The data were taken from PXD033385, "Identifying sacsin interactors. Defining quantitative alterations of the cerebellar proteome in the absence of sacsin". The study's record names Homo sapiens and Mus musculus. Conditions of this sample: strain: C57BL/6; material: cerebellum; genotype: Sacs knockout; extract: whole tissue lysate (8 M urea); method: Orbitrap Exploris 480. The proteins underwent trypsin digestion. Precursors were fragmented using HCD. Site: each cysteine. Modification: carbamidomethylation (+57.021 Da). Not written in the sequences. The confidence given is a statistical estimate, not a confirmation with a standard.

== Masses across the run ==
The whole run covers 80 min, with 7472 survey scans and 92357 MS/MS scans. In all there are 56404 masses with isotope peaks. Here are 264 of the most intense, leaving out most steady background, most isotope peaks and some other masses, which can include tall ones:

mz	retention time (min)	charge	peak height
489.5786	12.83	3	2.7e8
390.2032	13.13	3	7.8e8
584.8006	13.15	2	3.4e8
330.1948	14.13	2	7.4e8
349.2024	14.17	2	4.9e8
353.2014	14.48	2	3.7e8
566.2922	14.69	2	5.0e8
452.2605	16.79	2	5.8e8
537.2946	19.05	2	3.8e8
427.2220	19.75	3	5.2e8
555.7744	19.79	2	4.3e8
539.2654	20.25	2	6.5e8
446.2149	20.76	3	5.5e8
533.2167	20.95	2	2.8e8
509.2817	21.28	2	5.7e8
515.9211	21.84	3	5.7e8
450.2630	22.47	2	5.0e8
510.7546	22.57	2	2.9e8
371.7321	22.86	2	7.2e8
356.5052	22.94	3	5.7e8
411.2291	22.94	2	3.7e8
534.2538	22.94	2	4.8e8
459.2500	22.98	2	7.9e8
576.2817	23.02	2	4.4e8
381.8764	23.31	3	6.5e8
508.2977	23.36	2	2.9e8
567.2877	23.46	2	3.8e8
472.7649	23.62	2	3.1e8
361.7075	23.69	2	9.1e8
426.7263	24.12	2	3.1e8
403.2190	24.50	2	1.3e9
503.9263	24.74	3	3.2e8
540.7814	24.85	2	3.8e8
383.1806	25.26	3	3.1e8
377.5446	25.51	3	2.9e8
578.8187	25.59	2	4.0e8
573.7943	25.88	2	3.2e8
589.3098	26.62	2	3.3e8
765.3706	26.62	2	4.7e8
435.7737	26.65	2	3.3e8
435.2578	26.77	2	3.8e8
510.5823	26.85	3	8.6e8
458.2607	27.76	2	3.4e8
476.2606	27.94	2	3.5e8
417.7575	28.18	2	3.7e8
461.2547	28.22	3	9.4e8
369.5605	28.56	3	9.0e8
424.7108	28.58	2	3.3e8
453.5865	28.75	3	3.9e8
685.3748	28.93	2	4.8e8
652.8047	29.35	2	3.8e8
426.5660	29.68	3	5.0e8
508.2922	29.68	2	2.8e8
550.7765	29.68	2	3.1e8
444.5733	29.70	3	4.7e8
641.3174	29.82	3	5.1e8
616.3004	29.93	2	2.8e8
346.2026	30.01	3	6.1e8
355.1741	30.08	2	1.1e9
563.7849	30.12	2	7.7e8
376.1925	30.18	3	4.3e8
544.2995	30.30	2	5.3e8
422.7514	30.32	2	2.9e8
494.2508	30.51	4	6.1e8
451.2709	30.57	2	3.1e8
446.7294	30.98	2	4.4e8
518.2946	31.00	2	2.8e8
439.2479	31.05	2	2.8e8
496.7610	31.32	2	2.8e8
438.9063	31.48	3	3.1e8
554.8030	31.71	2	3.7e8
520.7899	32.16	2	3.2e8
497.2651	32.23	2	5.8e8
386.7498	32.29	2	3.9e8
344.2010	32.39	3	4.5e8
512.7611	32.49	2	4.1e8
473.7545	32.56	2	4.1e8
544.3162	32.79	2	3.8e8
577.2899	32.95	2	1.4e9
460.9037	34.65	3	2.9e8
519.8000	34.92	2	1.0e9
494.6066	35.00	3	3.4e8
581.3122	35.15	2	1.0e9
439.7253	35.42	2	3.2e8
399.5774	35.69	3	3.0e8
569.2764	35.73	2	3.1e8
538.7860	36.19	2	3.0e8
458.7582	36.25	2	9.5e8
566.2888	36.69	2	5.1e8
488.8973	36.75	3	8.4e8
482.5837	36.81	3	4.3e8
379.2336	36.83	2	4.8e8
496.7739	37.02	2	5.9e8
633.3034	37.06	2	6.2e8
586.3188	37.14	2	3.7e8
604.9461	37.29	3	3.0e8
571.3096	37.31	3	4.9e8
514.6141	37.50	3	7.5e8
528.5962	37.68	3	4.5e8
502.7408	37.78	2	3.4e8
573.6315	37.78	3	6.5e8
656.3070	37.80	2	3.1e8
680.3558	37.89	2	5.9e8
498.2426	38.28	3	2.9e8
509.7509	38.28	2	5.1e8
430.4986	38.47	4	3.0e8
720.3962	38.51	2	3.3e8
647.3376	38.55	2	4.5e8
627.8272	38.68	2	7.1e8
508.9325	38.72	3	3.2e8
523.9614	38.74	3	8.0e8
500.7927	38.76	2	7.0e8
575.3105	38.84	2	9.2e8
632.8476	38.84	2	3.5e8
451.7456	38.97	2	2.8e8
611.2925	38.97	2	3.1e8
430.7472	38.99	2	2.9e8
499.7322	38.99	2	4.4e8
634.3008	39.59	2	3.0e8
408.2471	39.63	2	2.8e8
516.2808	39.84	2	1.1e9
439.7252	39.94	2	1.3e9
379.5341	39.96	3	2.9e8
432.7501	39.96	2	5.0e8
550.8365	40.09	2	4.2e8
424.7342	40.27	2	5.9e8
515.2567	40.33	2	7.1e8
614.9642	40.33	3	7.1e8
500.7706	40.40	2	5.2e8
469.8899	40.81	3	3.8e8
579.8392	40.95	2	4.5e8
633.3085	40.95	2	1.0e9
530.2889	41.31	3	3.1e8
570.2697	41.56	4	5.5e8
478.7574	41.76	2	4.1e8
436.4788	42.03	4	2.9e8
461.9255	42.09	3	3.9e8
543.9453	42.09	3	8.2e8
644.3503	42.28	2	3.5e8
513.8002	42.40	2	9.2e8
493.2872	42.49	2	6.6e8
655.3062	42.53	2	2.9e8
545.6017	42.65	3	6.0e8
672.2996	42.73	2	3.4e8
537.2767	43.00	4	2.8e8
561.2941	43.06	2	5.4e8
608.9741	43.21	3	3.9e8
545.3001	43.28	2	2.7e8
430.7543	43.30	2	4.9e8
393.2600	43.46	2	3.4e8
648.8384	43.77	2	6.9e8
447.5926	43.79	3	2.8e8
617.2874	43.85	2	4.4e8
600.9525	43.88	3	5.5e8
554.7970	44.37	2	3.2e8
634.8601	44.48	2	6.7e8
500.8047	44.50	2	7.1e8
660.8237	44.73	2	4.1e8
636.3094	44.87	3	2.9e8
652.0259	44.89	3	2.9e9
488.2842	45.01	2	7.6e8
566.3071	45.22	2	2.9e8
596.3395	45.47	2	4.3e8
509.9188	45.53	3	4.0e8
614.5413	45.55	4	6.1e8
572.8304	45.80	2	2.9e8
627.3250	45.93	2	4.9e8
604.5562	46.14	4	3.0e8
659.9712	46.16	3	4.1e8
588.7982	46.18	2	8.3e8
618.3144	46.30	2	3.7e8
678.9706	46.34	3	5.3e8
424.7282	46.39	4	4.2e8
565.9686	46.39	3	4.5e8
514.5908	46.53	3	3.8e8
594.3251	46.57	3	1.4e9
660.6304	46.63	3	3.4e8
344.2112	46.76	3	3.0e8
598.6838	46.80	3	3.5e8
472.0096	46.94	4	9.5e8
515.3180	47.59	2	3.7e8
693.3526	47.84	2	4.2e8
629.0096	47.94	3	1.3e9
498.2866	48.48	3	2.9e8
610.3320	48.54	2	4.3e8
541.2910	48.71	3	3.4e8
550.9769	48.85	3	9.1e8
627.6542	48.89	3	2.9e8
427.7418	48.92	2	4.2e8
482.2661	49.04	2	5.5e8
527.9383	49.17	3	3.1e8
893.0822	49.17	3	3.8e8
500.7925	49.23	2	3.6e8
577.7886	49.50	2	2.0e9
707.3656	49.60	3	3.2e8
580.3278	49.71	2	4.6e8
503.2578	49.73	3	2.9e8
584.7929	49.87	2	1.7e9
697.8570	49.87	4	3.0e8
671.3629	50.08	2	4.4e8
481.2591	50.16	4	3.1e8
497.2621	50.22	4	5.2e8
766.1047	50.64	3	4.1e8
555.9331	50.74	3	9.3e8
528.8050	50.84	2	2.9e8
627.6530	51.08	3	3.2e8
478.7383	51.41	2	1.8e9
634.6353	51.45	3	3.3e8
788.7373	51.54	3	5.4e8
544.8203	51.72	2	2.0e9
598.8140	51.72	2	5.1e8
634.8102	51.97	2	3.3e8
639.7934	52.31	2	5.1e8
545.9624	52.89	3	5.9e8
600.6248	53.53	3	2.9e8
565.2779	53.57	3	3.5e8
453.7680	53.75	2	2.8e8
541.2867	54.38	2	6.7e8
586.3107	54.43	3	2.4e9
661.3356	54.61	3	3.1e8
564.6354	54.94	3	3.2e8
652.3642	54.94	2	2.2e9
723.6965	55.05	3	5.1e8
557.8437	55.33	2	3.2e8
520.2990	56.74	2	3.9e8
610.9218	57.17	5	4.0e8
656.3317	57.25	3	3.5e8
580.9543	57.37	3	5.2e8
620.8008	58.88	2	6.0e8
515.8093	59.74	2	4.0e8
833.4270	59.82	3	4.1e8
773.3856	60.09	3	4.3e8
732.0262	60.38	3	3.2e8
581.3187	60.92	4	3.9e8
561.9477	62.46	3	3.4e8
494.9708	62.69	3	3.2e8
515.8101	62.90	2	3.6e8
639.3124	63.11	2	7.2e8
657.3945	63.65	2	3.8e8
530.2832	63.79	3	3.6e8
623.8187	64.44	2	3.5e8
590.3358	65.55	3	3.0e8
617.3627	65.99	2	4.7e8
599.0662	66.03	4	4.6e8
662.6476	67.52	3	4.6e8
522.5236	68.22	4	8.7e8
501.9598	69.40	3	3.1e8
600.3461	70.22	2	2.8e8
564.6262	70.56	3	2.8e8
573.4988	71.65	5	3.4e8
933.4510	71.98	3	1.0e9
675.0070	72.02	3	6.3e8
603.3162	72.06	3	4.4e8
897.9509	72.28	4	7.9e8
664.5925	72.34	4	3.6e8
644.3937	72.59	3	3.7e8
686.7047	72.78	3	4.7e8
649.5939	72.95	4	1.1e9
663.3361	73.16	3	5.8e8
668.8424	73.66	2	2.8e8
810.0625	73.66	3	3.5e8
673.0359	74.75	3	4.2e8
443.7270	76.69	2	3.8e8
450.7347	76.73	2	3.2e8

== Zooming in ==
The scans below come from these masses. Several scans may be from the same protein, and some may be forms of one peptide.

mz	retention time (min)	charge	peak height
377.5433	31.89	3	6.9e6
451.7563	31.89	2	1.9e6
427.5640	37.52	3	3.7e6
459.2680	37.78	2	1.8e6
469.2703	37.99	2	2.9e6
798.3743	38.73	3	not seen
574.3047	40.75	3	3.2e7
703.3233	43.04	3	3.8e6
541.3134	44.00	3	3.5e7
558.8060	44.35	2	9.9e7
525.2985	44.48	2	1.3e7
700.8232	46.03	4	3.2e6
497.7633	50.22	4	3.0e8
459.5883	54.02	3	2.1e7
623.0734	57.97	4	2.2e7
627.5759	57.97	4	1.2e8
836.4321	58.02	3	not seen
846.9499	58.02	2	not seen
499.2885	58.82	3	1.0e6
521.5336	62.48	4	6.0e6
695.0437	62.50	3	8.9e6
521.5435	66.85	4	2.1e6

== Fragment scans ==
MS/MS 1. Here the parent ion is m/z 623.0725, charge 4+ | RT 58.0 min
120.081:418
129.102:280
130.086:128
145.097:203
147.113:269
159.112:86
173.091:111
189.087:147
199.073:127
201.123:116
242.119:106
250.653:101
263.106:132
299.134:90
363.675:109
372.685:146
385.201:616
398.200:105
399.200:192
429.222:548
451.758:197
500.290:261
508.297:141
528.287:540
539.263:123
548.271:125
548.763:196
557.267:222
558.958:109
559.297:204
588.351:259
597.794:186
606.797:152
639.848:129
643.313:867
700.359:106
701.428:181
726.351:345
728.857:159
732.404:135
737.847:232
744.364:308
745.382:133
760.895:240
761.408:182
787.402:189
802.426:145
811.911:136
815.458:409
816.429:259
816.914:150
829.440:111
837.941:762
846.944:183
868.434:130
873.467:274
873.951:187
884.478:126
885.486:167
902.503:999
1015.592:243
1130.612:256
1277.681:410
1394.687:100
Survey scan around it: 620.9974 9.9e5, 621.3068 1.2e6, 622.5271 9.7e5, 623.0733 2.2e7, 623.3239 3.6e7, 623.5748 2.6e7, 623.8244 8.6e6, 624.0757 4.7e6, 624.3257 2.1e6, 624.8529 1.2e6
Interpretation: RGTGGVDTAAT[Dehydrated]GSVFDISNLDRLGK, likely, 80%
Ions assigned: immonium F (120.081), y1-H2O (129.102), y1-NH3 (130.086), int. TA-CO (145.097), y1 (147.113), y3(2+) (159.112), int. TA (173.091), int. IS (201.123), int. AT[Dehydrated]GS (299.134), b8-H2O(2+) (363.675), b8(2+) (372.685), b9-H2O(2+) (399.200), b5 (429.222), y8(2+) (451.758), a6 (500.290), y9(2+) (508.297), b6 (528.287), b13(2+) (557.267), y16(3+) (558.958), y16(3+)+i (559.297), y5 (588.351), b14-H2O(2+) (597.794), b14(2+) (606.797), b7 (643.313), y6 (701.428), b8-H2O (726.351), y13(2+) (732.404), b16(2+) (737.847), b8 (744.364), y14(2+) (760.895), y15(2+) (802.426), y7 (815.458), y16-NH3(2+) (829.440), y16(2+) (837.941), b10-H2O (868.434), y17(2+) (873.467), y8-H2O (884.478), y8-NH3 (885.486), y8 (902.503), y9 (1015.592), y10 (1130.612), y11 (1277.681)

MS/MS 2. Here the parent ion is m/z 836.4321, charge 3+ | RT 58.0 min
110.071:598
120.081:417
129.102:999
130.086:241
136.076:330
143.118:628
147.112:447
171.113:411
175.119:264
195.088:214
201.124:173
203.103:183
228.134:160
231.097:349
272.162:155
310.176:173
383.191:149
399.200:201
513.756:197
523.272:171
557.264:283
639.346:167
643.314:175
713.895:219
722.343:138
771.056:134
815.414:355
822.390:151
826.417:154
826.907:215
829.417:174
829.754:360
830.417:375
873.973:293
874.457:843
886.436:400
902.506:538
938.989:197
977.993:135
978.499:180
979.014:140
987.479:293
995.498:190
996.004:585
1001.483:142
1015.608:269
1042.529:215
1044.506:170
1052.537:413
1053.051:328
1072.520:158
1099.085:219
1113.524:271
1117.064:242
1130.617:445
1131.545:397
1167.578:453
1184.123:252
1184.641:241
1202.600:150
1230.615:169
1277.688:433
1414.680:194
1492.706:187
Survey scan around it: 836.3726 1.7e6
Interpretation: RGTGGVDTAATGSVFDISNLDRLGK, very likely, 90%
Ions assigned: immonium F (120.081), y1-H2O (129.102), y1-NH3 (130.086), y1 (147.112), b9-H2O(2+) (399.200), b12-H2O(2+) (513.756), b13-H2O(2+) (557.264), y11(2+) (639.346), b7 (643.314), b9 (815.414), precursor-H2O(3+) (830.417), b10 (886.436), y8 (902.506), b11 (987.479), b12 (1044.506), b13-H2O (1113.524), y10 (1130.617), b13 (1131.545), y24-NH3(2+) (1167.578), b14 (1230.615), y11 (1277.688), b16 (1492.706)

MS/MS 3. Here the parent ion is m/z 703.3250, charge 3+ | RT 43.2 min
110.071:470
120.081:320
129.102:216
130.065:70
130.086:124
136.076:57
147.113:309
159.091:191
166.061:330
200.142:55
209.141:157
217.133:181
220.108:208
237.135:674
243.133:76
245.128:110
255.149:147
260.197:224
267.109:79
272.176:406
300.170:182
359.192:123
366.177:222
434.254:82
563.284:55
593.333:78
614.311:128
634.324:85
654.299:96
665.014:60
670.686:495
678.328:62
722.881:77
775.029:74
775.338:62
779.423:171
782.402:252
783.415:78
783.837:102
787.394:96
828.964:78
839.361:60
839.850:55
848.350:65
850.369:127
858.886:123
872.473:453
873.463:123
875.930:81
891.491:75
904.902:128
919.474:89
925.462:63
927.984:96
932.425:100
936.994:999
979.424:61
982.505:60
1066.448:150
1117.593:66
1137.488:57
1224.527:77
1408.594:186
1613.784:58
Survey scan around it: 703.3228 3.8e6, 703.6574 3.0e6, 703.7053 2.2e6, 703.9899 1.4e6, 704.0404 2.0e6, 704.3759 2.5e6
Interpretation: WLLEGTPSSASEGDEDMRK, near certain, 99%
Ions assigned: y1-H2O (129.102), y1-NH3 (130.086), y1 (147.113), immonium W (159.091), a2 (272.176), b2 (300.170), y3 (434.254), y5 (678.328), y6-H2O (775.338), b7-H2O (779.423), y15(2+) (783.837), y16-H2O(2+) (839.361), y16-NH3(2+) (839.850), y16(2+) (848.350), y7 (850.369), y17(2+) (904.902), y8 (979.424), y9 (1066.448), y10 (1137.488), y11 (1224.527), y13 (1408.594)
Probably co-isolated: VHESVIGRNPEGQLGFELK (3+, m/z 703.71): b2 (237.135), y2 (260.197), b3 (366.177), y5 (593.333), y8 (891.491), y10 (1117.593)

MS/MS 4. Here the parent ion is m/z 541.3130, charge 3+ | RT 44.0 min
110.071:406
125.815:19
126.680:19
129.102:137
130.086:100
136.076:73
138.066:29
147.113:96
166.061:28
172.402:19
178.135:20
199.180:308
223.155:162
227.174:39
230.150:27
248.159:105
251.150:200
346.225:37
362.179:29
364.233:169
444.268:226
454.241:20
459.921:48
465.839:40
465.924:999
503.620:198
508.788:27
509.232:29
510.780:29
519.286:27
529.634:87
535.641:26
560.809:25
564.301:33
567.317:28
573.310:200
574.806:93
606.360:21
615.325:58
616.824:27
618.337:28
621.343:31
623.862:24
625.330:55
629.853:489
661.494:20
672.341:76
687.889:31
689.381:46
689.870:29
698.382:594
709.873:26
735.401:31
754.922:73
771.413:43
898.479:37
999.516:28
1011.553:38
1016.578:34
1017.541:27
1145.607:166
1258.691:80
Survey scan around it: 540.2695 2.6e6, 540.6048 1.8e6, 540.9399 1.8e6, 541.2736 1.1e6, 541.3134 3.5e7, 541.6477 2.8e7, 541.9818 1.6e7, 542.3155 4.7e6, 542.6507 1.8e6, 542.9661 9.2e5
Interpretation: LLHIEELRELQTK, near certain, 99%
Ions assigned: immonium H (110.071), y1-H2O (129.102), y1-NH3 (130.086), y1 (147.113), a2 (199.180), int. LH-CO (223.155), b2 (227.174), y2-H2O (230.150), y2 (248.159), int. LH (251.150), b3-H2O (346.225), b3 (364.233), y7(2+) (444.268), y11(3+) (465.924), y12(3+) (503.620), y8(2+) (508.788), int. HIEE (509.232), precursor-NH3(3+) (535.641), y9-H2O(2+) (564.301), b9(2+) (567.317), y9(2+) (573.310), b5 (606.360), y5 (618.337), y10-NH3(2+) (621.343), b10(2+) (623.862), y10(2+) (629.853), b11(2+) (687.889), y11-H2O(2+) (689.381), y11-NH3(2+) (689.870), y11(2+) (698.382), b6 (735.401), y12(2+) (754.922), y8 (1016.578), y9 (1145.607), y10 (1258.691)

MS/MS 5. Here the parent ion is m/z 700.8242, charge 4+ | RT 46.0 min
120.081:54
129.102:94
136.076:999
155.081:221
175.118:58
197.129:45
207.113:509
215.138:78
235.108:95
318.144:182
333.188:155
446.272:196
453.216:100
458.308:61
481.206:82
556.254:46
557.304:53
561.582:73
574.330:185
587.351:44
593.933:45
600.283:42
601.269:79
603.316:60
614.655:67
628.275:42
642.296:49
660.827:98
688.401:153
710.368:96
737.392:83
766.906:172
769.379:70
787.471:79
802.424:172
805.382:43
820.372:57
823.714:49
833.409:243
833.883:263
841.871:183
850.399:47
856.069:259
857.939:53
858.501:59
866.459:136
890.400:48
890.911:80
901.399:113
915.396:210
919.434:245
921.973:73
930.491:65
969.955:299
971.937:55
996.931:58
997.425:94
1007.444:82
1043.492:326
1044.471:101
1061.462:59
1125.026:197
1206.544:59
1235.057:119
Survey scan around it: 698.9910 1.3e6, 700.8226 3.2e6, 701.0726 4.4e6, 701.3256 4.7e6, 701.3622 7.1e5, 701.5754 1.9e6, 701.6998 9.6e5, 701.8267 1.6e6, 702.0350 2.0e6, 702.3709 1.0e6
Interpretation: AYPGYYFTGDGAHRTEGGYYQITGR, near certain, 99%
Ions assigned: immonium F (120.081), immonium Y (136.076), int. PG (155.081), y1 (175.118), int. IT-H2O (197.129), a2 (207.113), int. IT (215.138), b2 (235.108), int. YPG (318.144), y3 (333.188), y4 (446.272), int. YPGY (481.206), y5-NH3 (557.304), y5 (574.330), int. PGYYF (628.275), y23(4+) (642.296), y6 (737.392), y13(2+) (769.379), b15-H2O(2+) (820.372), y22(3+) (823.714), y15(2+) (833.409), y23(3+) (856.069), y16(2+) (890.911), y17(2+) (919.434), y18(2+) (969.955), y19(2+) (1043.492), y20(2+) (1125.026), y21(2+) (1206.544), y22(2+) (1235.057)

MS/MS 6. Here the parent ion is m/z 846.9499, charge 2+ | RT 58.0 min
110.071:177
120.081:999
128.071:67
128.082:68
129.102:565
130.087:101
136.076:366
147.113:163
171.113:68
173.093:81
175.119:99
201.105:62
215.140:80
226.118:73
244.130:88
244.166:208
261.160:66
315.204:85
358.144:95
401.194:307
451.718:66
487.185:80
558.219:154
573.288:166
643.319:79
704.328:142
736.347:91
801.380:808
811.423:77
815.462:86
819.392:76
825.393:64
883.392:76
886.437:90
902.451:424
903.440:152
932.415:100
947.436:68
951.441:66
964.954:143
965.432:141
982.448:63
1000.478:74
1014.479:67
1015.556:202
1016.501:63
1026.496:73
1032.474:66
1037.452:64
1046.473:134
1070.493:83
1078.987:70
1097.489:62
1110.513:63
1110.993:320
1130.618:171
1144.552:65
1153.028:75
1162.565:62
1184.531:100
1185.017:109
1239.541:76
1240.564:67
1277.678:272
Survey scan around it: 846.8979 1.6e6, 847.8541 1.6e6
Against scan 2, this peptide measures about 814.39 Da lighter. Shared peaks include scan 2's y1, y10 and y11. Moved by the same mass: that scan's b11 to 173.093 (b2 here).
Interpretation: ATGSVFDISNLDRLGK, likely, 75%
Ions assigned: immonium F (120.081), y1-H2O (129.102), y1-NH3 (130.087), y1 (147.113), b2 (173.093), int. GSV-H2O (226.118), int. GSV (244.130), y15(2+) (811.423), y7 (815.462), y10 (1130.618), y11 (1277.678)

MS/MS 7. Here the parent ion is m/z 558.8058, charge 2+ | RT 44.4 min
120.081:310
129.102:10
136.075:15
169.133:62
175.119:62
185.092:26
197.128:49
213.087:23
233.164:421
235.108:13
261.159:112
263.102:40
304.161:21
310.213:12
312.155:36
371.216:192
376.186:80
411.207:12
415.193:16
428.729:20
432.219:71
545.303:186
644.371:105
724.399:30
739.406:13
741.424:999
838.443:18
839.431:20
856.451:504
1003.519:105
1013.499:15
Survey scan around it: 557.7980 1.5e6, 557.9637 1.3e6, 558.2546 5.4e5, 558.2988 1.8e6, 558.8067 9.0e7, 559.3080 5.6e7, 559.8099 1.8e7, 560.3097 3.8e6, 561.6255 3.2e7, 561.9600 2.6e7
Interpretation: LFDPVIQER, near certain, 99%
Ions assigned: immonium F (120.081), int. PV-CO (169.133), y1 (175.119), int. DP-CO (185.092), int. PV (197.128), int. DP (213.087), a2 (233.164), int. FD-CO (235.108), b2 (261.159), int. FD (263.102), y2 (304.161), int. PVI (310.213), int. DPV (312.155), y6(2+) (371.216), b3 (376.186), y3-NH3 (415.193), y7(2+) (428.729), y3 (432.219), y4 (545.303), y5 (644.371), y6-NH3 (724.399), y6 (741.424), y7-H2O (838.443), y7-NH3 (839.431), y7 (856.451), y8 (1003.519)

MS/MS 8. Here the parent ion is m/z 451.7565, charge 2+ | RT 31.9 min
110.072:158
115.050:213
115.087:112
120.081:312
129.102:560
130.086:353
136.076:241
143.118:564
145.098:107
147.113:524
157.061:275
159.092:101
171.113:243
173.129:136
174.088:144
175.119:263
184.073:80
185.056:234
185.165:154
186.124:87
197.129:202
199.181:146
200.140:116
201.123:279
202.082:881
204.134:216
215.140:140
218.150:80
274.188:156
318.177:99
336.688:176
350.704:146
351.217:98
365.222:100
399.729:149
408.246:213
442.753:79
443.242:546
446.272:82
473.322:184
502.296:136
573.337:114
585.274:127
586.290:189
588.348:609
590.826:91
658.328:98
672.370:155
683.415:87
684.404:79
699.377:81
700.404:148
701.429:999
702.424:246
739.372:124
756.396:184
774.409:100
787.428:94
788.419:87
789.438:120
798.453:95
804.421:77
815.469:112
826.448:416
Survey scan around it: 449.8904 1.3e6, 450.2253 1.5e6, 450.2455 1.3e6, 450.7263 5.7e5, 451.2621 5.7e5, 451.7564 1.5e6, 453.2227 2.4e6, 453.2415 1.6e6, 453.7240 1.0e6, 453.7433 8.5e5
Interpretation: SNLDRLGK, near certain, 99%
Ions assigned: y1-H2O (129.102), y1-NH3 (130.086), int. LG-CO (143.118), y1 (147.113), int. LG (171.113), a2 (174.088), b2-H2O (184.073), b2-NH3 (185.056), y2-H2O (186.124), b2 (202.082), y2 (204.134), y6(2+) (351.217), y7-NH3(2+) (399.729), y7(2+) (408.246), precursor-H2O(2+) (442.753), precursor-NH3(2+) (443.242), y4 (473.322), b5 (586.290), y5 (588.348), y6-H2O (683.415), y6-NH3 (684.404), b6 (699.377), y6 (701.429), b7-NH3 (739.372), b7 (756.396), y7-NH3 (798.453), y7 (815.469)

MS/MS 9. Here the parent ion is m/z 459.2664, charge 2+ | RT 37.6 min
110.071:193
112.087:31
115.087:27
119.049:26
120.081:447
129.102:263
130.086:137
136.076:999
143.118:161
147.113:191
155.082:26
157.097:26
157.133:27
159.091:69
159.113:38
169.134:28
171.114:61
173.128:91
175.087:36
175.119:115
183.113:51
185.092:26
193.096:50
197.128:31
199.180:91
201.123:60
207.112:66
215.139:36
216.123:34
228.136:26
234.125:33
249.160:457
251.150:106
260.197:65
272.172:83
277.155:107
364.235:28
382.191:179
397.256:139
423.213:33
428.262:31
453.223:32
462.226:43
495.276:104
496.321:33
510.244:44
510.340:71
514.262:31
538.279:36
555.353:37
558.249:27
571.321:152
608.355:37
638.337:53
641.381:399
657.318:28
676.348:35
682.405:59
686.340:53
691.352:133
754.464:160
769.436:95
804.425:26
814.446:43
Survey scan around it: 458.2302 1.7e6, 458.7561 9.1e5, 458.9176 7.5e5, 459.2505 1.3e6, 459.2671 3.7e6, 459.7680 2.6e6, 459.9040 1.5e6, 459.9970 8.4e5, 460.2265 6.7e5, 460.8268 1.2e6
Interpretation: YLMIHLK, near certain, 99%
Ions assigned: immonium H (110.071), y1-H2O (129.102), y1-NH3 (130.086), immonium Y (136.076), y1 (147.113), a2 (249.160), int. IH (251.150), y2 (260.197), b2 (277.155), int. IHL (364.235), int. MIH (382.191), y3 (397.256), int. LMIH (495.276), y4 (510.340), y5 (641.381), y6 (754.464)

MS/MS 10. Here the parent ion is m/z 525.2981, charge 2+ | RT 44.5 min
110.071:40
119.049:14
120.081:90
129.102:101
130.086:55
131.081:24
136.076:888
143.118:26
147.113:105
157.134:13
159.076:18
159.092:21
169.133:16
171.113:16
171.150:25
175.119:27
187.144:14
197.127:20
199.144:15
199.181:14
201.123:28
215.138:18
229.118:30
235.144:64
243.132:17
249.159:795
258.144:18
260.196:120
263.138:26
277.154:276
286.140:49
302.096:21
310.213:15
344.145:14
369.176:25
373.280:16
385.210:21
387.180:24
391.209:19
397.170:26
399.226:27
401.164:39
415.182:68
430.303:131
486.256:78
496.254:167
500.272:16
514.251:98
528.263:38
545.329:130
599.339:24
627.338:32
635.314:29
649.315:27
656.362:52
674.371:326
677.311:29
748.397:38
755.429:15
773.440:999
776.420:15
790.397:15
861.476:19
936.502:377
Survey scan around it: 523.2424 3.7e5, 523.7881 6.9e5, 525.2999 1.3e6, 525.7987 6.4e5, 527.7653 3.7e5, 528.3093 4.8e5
Interpretation: LYVEDGLIK, near certain, 99%
Ions assigned: y1-H2O (129.102), y1-NH3 (130.086), immonium Y (136.076), int. GL-CO (143.118), y1 (147.113), int. GL (171.113), int. VE-CO (201.123), int. VE (229.118), int. YV-CO (235.144), a2 (249.159), y2 (260.196), int. YV (263.138), b2 (277.154), int. DGL (286.140), int. EDG (302.096), int. VED (344.145), y3 (373.280), int. DGLI (399.226), int. VEDG (401.164), int. EDGL (415.182), y4 (430.303), y5 (545.329), a6 (649.315), y6-H2O (656.362), y6 (674.371), b6 (677.311), y7-H2O (755.429), y7 (773.440), b7 (790.397), y8 (936.502)

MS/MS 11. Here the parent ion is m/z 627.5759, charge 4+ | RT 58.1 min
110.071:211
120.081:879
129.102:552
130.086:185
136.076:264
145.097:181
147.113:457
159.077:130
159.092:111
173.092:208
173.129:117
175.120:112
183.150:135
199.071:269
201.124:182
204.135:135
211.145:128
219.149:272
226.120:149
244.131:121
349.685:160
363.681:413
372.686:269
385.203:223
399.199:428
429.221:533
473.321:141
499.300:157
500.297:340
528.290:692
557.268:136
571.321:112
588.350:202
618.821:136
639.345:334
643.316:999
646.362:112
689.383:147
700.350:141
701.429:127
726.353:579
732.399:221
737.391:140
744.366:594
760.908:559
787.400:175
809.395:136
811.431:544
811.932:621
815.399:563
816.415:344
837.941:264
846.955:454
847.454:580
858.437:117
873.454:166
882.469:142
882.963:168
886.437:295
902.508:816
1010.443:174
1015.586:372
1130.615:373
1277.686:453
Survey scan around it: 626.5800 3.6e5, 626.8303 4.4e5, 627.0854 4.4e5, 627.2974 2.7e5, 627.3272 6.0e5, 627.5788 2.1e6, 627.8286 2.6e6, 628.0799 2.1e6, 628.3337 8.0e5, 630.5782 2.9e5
The same neutral mass as scan 2, at another charge and at about the same time. The peaks in common include that scan's b7, b9, b10, y1, y8, y10, y11 and y11(2+).
Interpretation: RGTGGVDTAATGSVFDISNLDRLGK, near certain, 99%
Ions assigned: immonium F (120.081), y1-H2O (129.102), y1-NH3 (130.086), int. TA-CO (145.097), y1 (147.113), int. GT (159.077), int. TA (173.092), int. IS-CO (173.129), int. IS (201.124), y2 (204.135), int. TAA-H2O (226.120), int. TAA (244.131), b8-H2O(2+) (363.681), b8(2+) (372.686), b9-H2O(2+) (399.199), b5 (429.221), y4 (473.321), a6 (500.297), b6 (528.290), b13-H2O(2+) (557.268), y5-NH3 (571.321), y5 (588.350), y11(2+) (639.345), b7 (643.316), y6 (701.429), b8-H2O (726.353), y13(2+) (732.399), b8 (744.366), y14(2+) (760.908), y15(2+) (811.431), y15(2+)+i (811.932), b9 (815.399), y16-H2O(2+) (837.941), y16(2+) (846.955), y16(2+)+i (847.454), y17-H2O(2+) (873.454), y17(2+) (882.469), y17(2+)+i (882.963), b10 (886.437), y8 (902.508), y9 (1015.586), y10 (1130.615), y11 (1277.686)

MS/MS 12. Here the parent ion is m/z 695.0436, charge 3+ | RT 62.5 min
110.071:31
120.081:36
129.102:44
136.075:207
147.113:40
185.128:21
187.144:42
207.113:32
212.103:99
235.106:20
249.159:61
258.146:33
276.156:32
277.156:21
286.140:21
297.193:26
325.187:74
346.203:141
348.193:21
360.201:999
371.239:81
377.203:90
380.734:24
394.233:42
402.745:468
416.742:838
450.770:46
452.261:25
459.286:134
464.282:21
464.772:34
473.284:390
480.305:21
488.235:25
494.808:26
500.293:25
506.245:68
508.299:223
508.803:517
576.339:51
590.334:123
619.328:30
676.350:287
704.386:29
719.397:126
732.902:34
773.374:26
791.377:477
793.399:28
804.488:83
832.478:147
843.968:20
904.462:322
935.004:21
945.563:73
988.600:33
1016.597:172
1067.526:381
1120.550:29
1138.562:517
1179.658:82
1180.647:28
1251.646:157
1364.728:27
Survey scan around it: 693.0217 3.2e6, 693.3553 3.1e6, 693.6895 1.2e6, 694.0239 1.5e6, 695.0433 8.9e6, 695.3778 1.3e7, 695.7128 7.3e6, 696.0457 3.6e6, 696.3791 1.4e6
Interpretation: TLRHPNILAYIDGLETEK, near certain, 99%
Ions assigned: immonium H (110.071), y1-H2O (129.102), immonium Y (136.075), y1 (147.113), int. LA (185.128), a2 (187.144), int. AY-CO (207.113), int. PN (212.103), int. AY (235.106), int. YI-CO (249.159), y2-H2O (258.146), y2 (276.156), int. YI (277.156), int. IDG (286.140), int. PNI (325.187), int. LAY (348.193), b6(2+) (360.201), b3 (371.239), y3 (377.203), b7(2+) (416.742), b8-H2O(2+) (464.282), b8-NH3(2+) (464.772), b8(2+) (473.284), a4 (480.305), y4-H2O (488.235), b9-NH3(2+) (500.293), y4 (506.245), b4 (508.299), b9(2+) (508.803), b10(2+) (590.334), y5 (619.328), y6 (676.350), b12(2+) (704.386), b6 (719.397), b13(2+) (732.902), y7-H2O (773.374), y7 (791.377), a7 (804.488), b7 (832.478), y8 (904.462), y16(2+) (935.004), b8 (945.563), a9 (988.600), b9 (1016.597), y9 (1067.526), y10-H2O (1120.550), y10 (1138.562), b10 (1179.658), y11 (1251.646), y12 (1364.728)

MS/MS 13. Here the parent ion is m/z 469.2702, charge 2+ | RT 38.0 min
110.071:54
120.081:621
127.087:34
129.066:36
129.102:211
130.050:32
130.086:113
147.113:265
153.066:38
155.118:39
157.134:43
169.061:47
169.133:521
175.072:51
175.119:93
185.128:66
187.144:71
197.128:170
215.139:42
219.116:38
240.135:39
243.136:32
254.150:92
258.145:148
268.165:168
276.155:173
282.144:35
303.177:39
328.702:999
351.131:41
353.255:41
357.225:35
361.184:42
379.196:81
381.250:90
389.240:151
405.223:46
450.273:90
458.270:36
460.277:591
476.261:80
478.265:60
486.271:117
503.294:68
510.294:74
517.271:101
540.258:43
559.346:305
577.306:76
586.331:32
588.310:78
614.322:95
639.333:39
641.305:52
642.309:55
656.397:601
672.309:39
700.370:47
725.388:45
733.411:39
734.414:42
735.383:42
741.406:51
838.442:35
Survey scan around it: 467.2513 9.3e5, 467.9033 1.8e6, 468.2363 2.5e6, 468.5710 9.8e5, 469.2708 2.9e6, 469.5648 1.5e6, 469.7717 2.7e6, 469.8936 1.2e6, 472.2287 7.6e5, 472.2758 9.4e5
Interpretation: [Glu->pyro-Glu]-EGLPVALEK, likely, 75%
Ions assigned: y1-H2O (129.102), y1-NH3 (130.086), y1 (147.113), int. AL-CO (157.134), b2 (169.061), int. PV-CO (169.133), int. AL (185.128), int. PV (197.128), int. LE-CO (215.139), int. LE (243.136), a3 (254.150), y2-H2O (258.145), int. GLP (268.165), y2 (276.155), b3 (282.144), y6(2+) (328.702), b4-H2O (361.184), b4 (379.196), int. LPVA (381.250), y3 (389.240), a5 (450.273), y4 (460.277), b5 (478.265), int. PVALE (510.294), y5 (559.346), y6 (656.397)

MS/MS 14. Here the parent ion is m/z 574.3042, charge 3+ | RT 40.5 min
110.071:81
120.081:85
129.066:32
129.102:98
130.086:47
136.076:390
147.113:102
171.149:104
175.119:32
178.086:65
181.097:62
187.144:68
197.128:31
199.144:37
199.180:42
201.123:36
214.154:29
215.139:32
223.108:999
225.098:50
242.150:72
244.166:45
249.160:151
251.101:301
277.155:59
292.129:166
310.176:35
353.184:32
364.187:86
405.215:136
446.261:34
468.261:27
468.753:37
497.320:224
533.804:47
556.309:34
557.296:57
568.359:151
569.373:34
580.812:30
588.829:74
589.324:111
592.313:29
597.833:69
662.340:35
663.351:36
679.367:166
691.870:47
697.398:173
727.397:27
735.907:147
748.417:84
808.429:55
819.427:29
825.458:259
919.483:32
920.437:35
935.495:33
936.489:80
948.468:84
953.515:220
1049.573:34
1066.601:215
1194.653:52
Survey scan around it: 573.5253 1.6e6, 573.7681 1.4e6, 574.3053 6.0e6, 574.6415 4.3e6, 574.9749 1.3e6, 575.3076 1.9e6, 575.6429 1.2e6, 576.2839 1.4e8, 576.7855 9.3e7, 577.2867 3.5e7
Interpretation: SYLYQLQQEAPRPK, near certain, 99%
Ions assigned: y1-H2O (129.102), y1-NH3 (130.086), immonium Y (136.076), y1 (147.113), int. QL-CO (214.154), a2 (223.108), int. QL (242.150), y2 (244.166), y4(2+) (249.160), b2 (251.101), int. YL (277.155), int. YQ (292.129), b3 (364.187), int. LYQ (405.215), y8-H2O(2+) (468.261), y8-NH3(2+) (468.753), y4 (497.320), y9(2+) (533.804), y5 (568.359), y10-H2O(2+) (588.829), y10-NH3(2+) (589.324), y10(2+) (597.833), y11(2+) (679.367), y6 (697.398), y12-NH3(2+) (727.397), y12(2+) (735.907), y7-NH3 (808.429), y7 (825.458), y8-NH3 (936.489), y8 (953.515), y9-NH3 (1049.573), y9 (1066.601), y10 (1194.653)

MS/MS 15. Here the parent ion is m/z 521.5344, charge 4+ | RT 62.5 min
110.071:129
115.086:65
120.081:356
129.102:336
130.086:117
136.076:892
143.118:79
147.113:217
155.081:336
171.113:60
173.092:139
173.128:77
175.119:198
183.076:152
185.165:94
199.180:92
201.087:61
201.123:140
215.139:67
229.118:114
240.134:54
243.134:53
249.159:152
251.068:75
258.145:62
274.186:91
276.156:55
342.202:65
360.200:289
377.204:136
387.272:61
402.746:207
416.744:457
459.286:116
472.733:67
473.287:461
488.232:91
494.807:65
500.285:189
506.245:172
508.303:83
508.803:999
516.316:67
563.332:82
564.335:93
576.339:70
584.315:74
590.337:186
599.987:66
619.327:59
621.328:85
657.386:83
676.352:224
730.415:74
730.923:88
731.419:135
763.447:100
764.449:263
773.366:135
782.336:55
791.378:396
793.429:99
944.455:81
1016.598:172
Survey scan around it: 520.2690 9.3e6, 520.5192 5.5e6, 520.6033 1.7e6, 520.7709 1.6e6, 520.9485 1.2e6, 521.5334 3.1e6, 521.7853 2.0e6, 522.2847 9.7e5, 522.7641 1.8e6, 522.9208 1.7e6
Same neutral mass as scan 12, at another charge and at about the same time. Recurring here: that scan's b10(2+), y1, y2, y3, y4, y5, y6 and y7.
Interpretation: TLRHPNILAYIDGLETEK, near certain, 99%
Ions assigned: immonium H (110.071), y1-H2O (129.102), y1-NH3 (130.086), immonium Y (136.076), int. GL-CO (143.118), y1 (147.113), int. GL (171.113), int. ID-CO (201.123), b2 (215.139), int. ID (229.118), int. LE (243.134), y2-H2O (258.145), y2 (276.156), b6(2+) (360.200), y3 (377.204), b7(2+) (416.744), b8(2+) (473.287), y4-H2O (488.232), b9-NH3(2+) (500.285), y4 (506.245), b4 (508.303), b9(2+) (508.803), b10(2+) (590.337), y5 (619.327), y6 (676.352), y7-H2O (773.366), y7 (791.378), b9 (1016.598)

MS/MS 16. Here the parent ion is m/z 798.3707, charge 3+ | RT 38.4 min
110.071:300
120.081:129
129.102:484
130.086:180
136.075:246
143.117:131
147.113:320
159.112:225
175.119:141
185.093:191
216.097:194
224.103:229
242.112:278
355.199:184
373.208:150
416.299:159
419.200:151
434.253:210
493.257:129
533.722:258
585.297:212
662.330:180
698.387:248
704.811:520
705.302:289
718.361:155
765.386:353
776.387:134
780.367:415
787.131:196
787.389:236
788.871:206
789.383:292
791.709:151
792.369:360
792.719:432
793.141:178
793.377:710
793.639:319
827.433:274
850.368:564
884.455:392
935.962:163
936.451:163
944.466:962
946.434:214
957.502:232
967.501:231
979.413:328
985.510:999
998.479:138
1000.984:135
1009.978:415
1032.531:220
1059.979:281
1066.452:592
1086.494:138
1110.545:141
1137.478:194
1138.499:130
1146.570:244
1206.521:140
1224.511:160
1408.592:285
Relative to scan 3, the neutral mass is about 285.14 Da heavier. Recurring here: scan 3's y1, y3, y7, y8, y9, y10, y11 and y13.
Interpretation: ERWLLEGTPSSASEGDEDMRK, near certain, 99%
Ions assigned: y1-H2O (129.102), y1-NH3 (130.086), y1 (147.113), y3 (434.253), b8(2+) (493.257), y9(2+) (533.722), b10(2+) (585.297), b5 (698.387), y13(2+) (704.811), precursor-H2O(3+) (792.369), b6 (827.433), y7 (850.368), b7 (884.455), b8-H2O (967.501), y8 (979.413), b8 (985.510), y9 (1066.452), y10 (1137.478), y11-H2O (1206.521), y11 (1224.511), y13 (1408.592)

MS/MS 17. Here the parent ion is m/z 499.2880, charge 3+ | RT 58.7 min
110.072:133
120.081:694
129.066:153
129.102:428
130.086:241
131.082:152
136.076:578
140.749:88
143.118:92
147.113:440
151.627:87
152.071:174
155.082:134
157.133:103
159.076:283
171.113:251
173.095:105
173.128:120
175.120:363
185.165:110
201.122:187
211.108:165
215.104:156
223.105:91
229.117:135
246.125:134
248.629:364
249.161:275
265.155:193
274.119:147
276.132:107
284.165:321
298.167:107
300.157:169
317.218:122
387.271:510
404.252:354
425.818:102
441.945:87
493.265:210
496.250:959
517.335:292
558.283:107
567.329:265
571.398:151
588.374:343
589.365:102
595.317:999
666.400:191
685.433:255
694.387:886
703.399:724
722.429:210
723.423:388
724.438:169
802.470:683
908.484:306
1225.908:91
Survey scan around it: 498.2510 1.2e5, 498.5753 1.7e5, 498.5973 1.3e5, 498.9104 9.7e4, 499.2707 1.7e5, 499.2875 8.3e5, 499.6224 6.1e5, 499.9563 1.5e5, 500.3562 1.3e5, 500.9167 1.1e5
Interpretation: [Glu->pyro-Glu]-EVERVVVDALSGLK, likely, 65%
Ions assigned: y1-H2O (129.102), y1-NH3 (130.086), int. GL-CO (143.118), y1 (147.113), int. GL (171.113), int. LS-CO (173.128), int. LS (201.122), b2 (211.108), int. VD (215.104), int. VE (229.117), b4(2+) (248.629), b5(2+) (298.167), int. DAL (300.157), y3 (317.218), y4 (404.252), b4 (496.250), y5 (517.335), a5 (567.329), y6 (588.374), b5 (595.317), b6 (694.387), y7 (703.399), y8 (802.470), b8 (908.484)

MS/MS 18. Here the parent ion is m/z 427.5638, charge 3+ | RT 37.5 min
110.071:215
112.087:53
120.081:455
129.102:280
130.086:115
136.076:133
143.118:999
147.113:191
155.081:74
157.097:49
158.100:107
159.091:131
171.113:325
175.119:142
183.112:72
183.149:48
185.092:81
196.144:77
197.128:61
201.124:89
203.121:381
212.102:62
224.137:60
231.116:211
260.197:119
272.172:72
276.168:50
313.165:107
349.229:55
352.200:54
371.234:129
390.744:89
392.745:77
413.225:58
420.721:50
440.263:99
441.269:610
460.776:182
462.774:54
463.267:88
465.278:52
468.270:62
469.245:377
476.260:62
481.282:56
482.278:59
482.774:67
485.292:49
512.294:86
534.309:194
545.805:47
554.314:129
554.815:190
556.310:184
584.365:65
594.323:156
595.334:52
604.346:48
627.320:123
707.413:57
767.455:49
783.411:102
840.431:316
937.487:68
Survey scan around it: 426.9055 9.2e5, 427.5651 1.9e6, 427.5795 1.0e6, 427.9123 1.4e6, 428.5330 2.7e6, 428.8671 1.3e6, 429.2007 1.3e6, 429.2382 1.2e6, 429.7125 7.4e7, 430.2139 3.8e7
Interpretation: MVLPGGVDVHTR, near certain, 99%
Ions assigned: immonium H (110.071), immonium R-NH3 (112.087), y1 (175.119), a2 (203.121), int. PGG (212.102), b2 (231.116), y2 (276.168), y9(3+) (313.165), y3 (413.225), y8(2+) (420.721), y9(2+) (469.245), y4 (512.294), y5 (627.320), y7 (783.411), y8 (840.431), y9 (937.487)

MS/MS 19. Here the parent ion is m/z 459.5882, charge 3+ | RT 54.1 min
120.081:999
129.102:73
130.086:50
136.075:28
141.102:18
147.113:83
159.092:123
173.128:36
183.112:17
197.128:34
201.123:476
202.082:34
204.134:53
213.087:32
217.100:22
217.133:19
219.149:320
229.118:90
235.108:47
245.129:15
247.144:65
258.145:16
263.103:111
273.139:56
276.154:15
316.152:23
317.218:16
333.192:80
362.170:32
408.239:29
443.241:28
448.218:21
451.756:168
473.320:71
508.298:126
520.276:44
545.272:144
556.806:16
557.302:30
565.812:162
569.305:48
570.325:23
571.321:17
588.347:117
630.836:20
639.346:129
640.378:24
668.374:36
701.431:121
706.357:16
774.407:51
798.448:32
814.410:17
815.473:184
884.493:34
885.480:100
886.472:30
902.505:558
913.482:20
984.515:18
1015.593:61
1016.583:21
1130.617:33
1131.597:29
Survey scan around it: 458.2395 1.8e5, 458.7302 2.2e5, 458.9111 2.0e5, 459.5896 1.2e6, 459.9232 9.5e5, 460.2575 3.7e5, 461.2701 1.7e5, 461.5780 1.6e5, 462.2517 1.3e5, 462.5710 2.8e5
Against scan 8, this peptide measures about 474.24 Da heavier. Recurring here: that scan's y1, y2, y4, y5, y6, y7 and y7(2+).
Interpretation: VFDISNLDRLGK, near certain, 99%
Ions assigned: immonium F (120.081), y1-H2O (129.102), y1-NH3 (130.086), y1 (147.113), int. IS-CO (173.128), int. IS-H2O (183.112), int. IS (201.123), int. SN (202.082), y2 (204.134), a2 (219.149), int. DI (229.118), int. FD-CO (235.108), b2 (247.144), int. FD (263.103), int. DIS (316.152), y3 (317.218), b3 (362.170), y7(2+) (408.239), y8-NH3(2+) (443.241), y8(2+) (451.756), y4 (473.320), y9(2+) (508.298), y10-H2O(2+) (556.806), y10-NH3(2+) (557.302), y10(2+) (565.812), y5-NH3 (571.321), y5 (588.347), y11-NH3(2+) (630.836), y11(2+) (639.346), y6 (701.431), y7-NH3 (798.448), y7 (815.473), y8-H2O (884.493), y8-NH3 (885.480), y8 (902.505), y9 (1015.593), y10 (1130.617)

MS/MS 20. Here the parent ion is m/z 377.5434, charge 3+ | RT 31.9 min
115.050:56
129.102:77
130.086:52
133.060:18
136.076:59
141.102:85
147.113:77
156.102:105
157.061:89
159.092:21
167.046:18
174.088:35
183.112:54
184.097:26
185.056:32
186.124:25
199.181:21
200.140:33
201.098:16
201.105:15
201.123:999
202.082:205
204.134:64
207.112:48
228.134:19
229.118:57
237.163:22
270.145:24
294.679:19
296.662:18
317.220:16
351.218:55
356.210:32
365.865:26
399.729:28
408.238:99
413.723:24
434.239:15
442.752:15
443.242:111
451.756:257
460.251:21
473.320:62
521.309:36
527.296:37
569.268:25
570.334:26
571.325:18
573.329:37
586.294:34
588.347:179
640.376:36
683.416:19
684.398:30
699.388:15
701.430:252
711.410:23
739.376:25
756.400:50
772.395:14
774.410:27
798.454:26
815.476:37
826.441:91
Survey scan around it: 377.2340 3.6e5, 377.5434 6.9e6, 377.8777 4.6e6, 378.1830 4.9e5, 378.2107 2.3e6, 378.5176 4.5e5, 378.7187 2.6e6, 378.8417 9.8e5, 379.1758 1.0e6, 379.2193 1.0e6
Relative to scan 8, the neutral mass is about 228.11 Da heavier. The two peak together, so the shorter may have broken off the longer in the ion source. Recurring here: scan 8's y1, y2, y4, y5, y6, y6(2+), y7 and y7(2+).
Interpretation: DISNLDRLGK, near certain, 99%
Ions assigned: y1-H2O (129.102), y1-NH3 (130.086), y1 (147.113), int. SN-CO (174.088), y2-H2O (186.124), int. NL-CO (200.140), a2 (201.123), int. SN (202.082), y2 (204.134), int. NL (228.134), b2 (229.118), y4(2+) (237.163), y5(2+) (294.679), y3 (317.220), y6(2+) (351.218), y7-NH3(2+) (399.729), y7(2+) (408.238), y8-H2O(2+) (442.752), y8-NH3(2+) (443.242), y8(2+) (451.756), y4 (473.320), y5-H2O (570.334), y5-NH3 (571.325), y5 (588.347), y6-H2O (683.416), y6-NH3 (684.398), y6 (701.430), y7-NH3 (798.454), y7 (815.476)

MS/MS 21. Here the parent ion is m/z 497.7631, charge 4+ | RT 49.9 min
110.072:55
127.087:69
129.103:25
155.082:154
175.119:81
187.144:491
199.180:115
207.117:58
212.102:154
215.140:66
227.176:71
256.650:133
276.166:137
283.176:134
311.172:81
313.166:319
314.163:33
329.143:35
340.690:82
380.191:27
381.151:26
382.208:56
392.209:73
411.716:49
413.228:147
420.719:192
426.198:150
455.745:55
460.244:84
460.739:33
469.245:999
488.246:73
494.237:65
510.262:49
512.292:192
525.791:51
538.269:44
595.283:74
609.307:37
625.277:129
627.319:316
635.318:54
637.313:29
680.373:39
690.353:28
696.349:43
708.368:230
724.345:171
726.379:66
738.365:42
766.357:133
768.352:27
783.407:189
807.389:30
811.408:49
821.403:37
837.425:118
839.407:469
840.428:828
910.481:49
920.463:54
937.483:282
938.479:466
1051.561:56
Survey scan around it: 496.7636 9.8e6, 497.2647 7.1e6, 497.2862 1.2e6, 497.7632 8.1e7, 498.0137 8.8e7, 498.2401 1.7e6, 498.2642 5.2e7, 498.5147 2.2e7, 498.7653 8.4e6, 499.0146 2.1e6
Relative to scan 18, this peptide measures about 707.35 Da heavier. Shared peaks include that scan's y4, y5, y7, y8, y8(2+), y9, y9(2+) and y9(3+). Moved by the same mass: scan 18's b2 to 938.479 (b9 here).
Interpretation: TIDAHGLMVLPGGVDVHTR, near certain, 99%
Ions assigned: immonium H (110.072), int. PG-CO (127.087), int. PG (155.082), y1 (175.119), a2 (187.144), y3(2+) (207.117), int. PGG (212.102), b2 (215.140), y4(2+) (256.650), y2 (276.166), int. PGGV (311.172), y9(3+) (313.166), y5(2+) (314.163), int. GGVD (329.143), int. DAHG (381.151), y7(2+) (392.209), y8-H2O(2+) (411.716), y3 (413.228), y8(2+) (420.719), int. PGGVD (426.198), y9-H2O(2+) (460.244), b9-H2O(2+) (460.739), y9(2+) (469.245), y4 (512.292), y10(2+) (525.791), b5 (538.269), b6 (595.283), y5-H2O (609.307), y5 (627.319), a7 (680.373), b7-H2O (690.353), b7 (708.368), y6 (726.379), y7 (783.407), a8 (811.408), b8-H2O (821.403), b8 (839.407), y8 (840.428), a9 (910.481), b9-H2O (920.463), y9 (937.483), b9 (938.479), b10 (1051.561)

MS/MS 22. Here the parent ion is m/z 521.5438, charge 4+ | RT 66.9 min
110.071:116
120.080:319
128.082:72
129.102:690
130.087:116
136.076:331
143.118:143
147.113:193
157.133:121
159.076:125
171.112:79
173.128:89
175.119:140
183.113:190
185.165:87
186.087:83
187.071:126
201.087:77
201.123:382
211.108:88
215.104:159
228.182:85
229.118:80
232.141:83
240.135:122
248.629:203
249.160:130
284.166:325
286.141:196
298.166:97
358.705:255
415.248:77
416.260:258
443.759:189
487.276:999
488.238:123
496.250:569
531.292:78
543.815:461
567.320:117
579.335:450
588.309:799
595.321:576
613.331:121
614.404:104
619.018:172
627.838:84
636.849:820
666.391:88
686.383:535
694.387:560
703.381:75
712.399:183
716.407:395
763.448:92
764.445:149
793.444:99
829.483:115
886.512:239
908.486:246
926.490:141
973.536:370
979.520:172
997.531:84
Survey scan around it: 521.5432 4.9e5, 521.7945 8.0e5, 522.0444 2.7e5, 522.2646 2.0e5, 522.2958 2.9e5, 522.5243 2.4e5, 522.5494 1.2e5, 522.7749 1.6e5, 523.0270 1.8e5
Interpretation: EVERVVVDALSGLKGDLAGR, near certain, 99%
Ions assigned: int. GL-CO (143.118), int. DA-CO (159.076), int. GL (171.112), y1 (175.119), int. DA (187.071), a2 (201.123), b2-H2O (211.108), int. VD (215.104), b2 (229.118), y2 (232.141), b4-H2O(2+) (248.629), y6-NH3(2+) (286.141), b5-H2O(2+) (298.166), y7(2+) (358.705), y8(2+) (415.248), y4 (416.260), y9(2+) (443.759), y10(2+) (487.276), b4-H2O (496.250), y5 (531.292), y11(2+) (543.815), y12(2+) (579.335), y6 (588.309), b5-H2O (595.321), b5 (613.331), y18(3+) (619.018), b12(2+) (627.838), y13(2+) (636.849), y14(2+) (686.383), b6-H2O (694.387), b6 (712.399), y7 (716.407), y8 (829.483), y9 (886.512), b8-H2O (908.486), b8 (926.490), y10 (973.536), b9-H2O (979.520), b9 (997.531)

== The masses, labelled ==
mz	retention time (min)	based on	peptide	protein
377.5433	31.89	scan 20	DISNLDRLGK	Ckmt1 (or a close relative)
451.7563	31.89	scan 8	SNLDRLGK	Ckmt1 (or a close relative)
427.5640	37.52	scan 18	MVLPGGVDVHTR	Dpysl4
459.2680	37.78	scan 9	YLMIHLK	Chn2
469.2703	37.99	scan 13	[Glu->pyro-Glu]-EGLPVALEK (uncertain)	RTRAF, if the peptide is right
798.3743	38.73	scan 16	ERWLLEGTPSSASEGDEDMRK	Palm
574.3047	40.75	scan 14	SYLYQLQQEAPRPK	Chn2
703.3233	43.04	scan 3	WLLEGTPSSASEGDEDMRK	Palm
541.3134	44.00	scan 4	LLHIEELRELQTK	RTRAF
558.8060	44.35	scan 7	LFDPVIQER	Ckmt1 (or a close relative)
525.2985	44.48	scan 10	LYVEDGLIK	Dpysl4
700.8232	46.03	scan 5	AYPGYYFTGDGAHRTEGGYYQITGR	Acss1
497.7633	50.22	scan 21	TIDAHGLMVLPGGVDVHTR	Dpysl4
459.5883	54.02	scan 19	VFDISNLDRLGK	Ckmt1 (or a close relative)
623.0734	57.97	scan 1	RGTGGVDTAAT[Dehydrated]GSVFDISNLDRLGK (uncertain)	Ckmt1, if the peptide is right
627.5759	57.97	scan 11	RGTGGVDTAATGSVFDISNLDRLGK	Ckmt1
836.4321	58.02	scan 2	RGTGGVDTAATGSVFDISNLDRLGK	Ckmt1
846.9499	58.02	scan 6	ATGSVFDISNLDRLGK (uncertain)	Ckmt1, if the peptide is right
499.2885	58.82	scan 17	[Glu->pyro-Glu]-EVERVVVDALSGLK (uncertain)	Ckmt1 (or a close relative), if the peptide is right
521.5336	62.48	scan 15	TLRHPNILAYIDGLETEK	Scyl1
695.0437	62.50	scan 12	TLRHPNILAYIDGLETEK	Scyl1
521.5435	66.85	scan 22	EVERVVVDALSGLKGDLAGR	Ckmt1 (or a close relative)

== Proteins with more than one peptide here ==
- Scans 2, 7, 8, 11, 19, 20 and 22: 6 peptides of Creatine kinase U-type, mitochondrial (Ckmt1, P30275). These scans cover residues 122-130, 187-206 and 354-378 of its 418 residues. 5 of the peptides could also come from a close relative. Scans 1, 6 and 17 may belong here too.
- Scans 3 and 16: 2 peptides of Paralemmin-1 (Palm, Q9Z0P4). These scans cover residues 52-72 of its 383 residues.
- Scans 9 and 14: 2 peptides of Chimaerin (Chn2, Q3V2R3). These scans cover residues 28-41 and 405-411 of its 468 residues.
- Scans 10, 18 and 21: 3 peptides of Dihydropyrimidinase-related protein 4 (Dpysl4, O35098). These scans cover residues 35-43 and 57-75 of its 572 residues.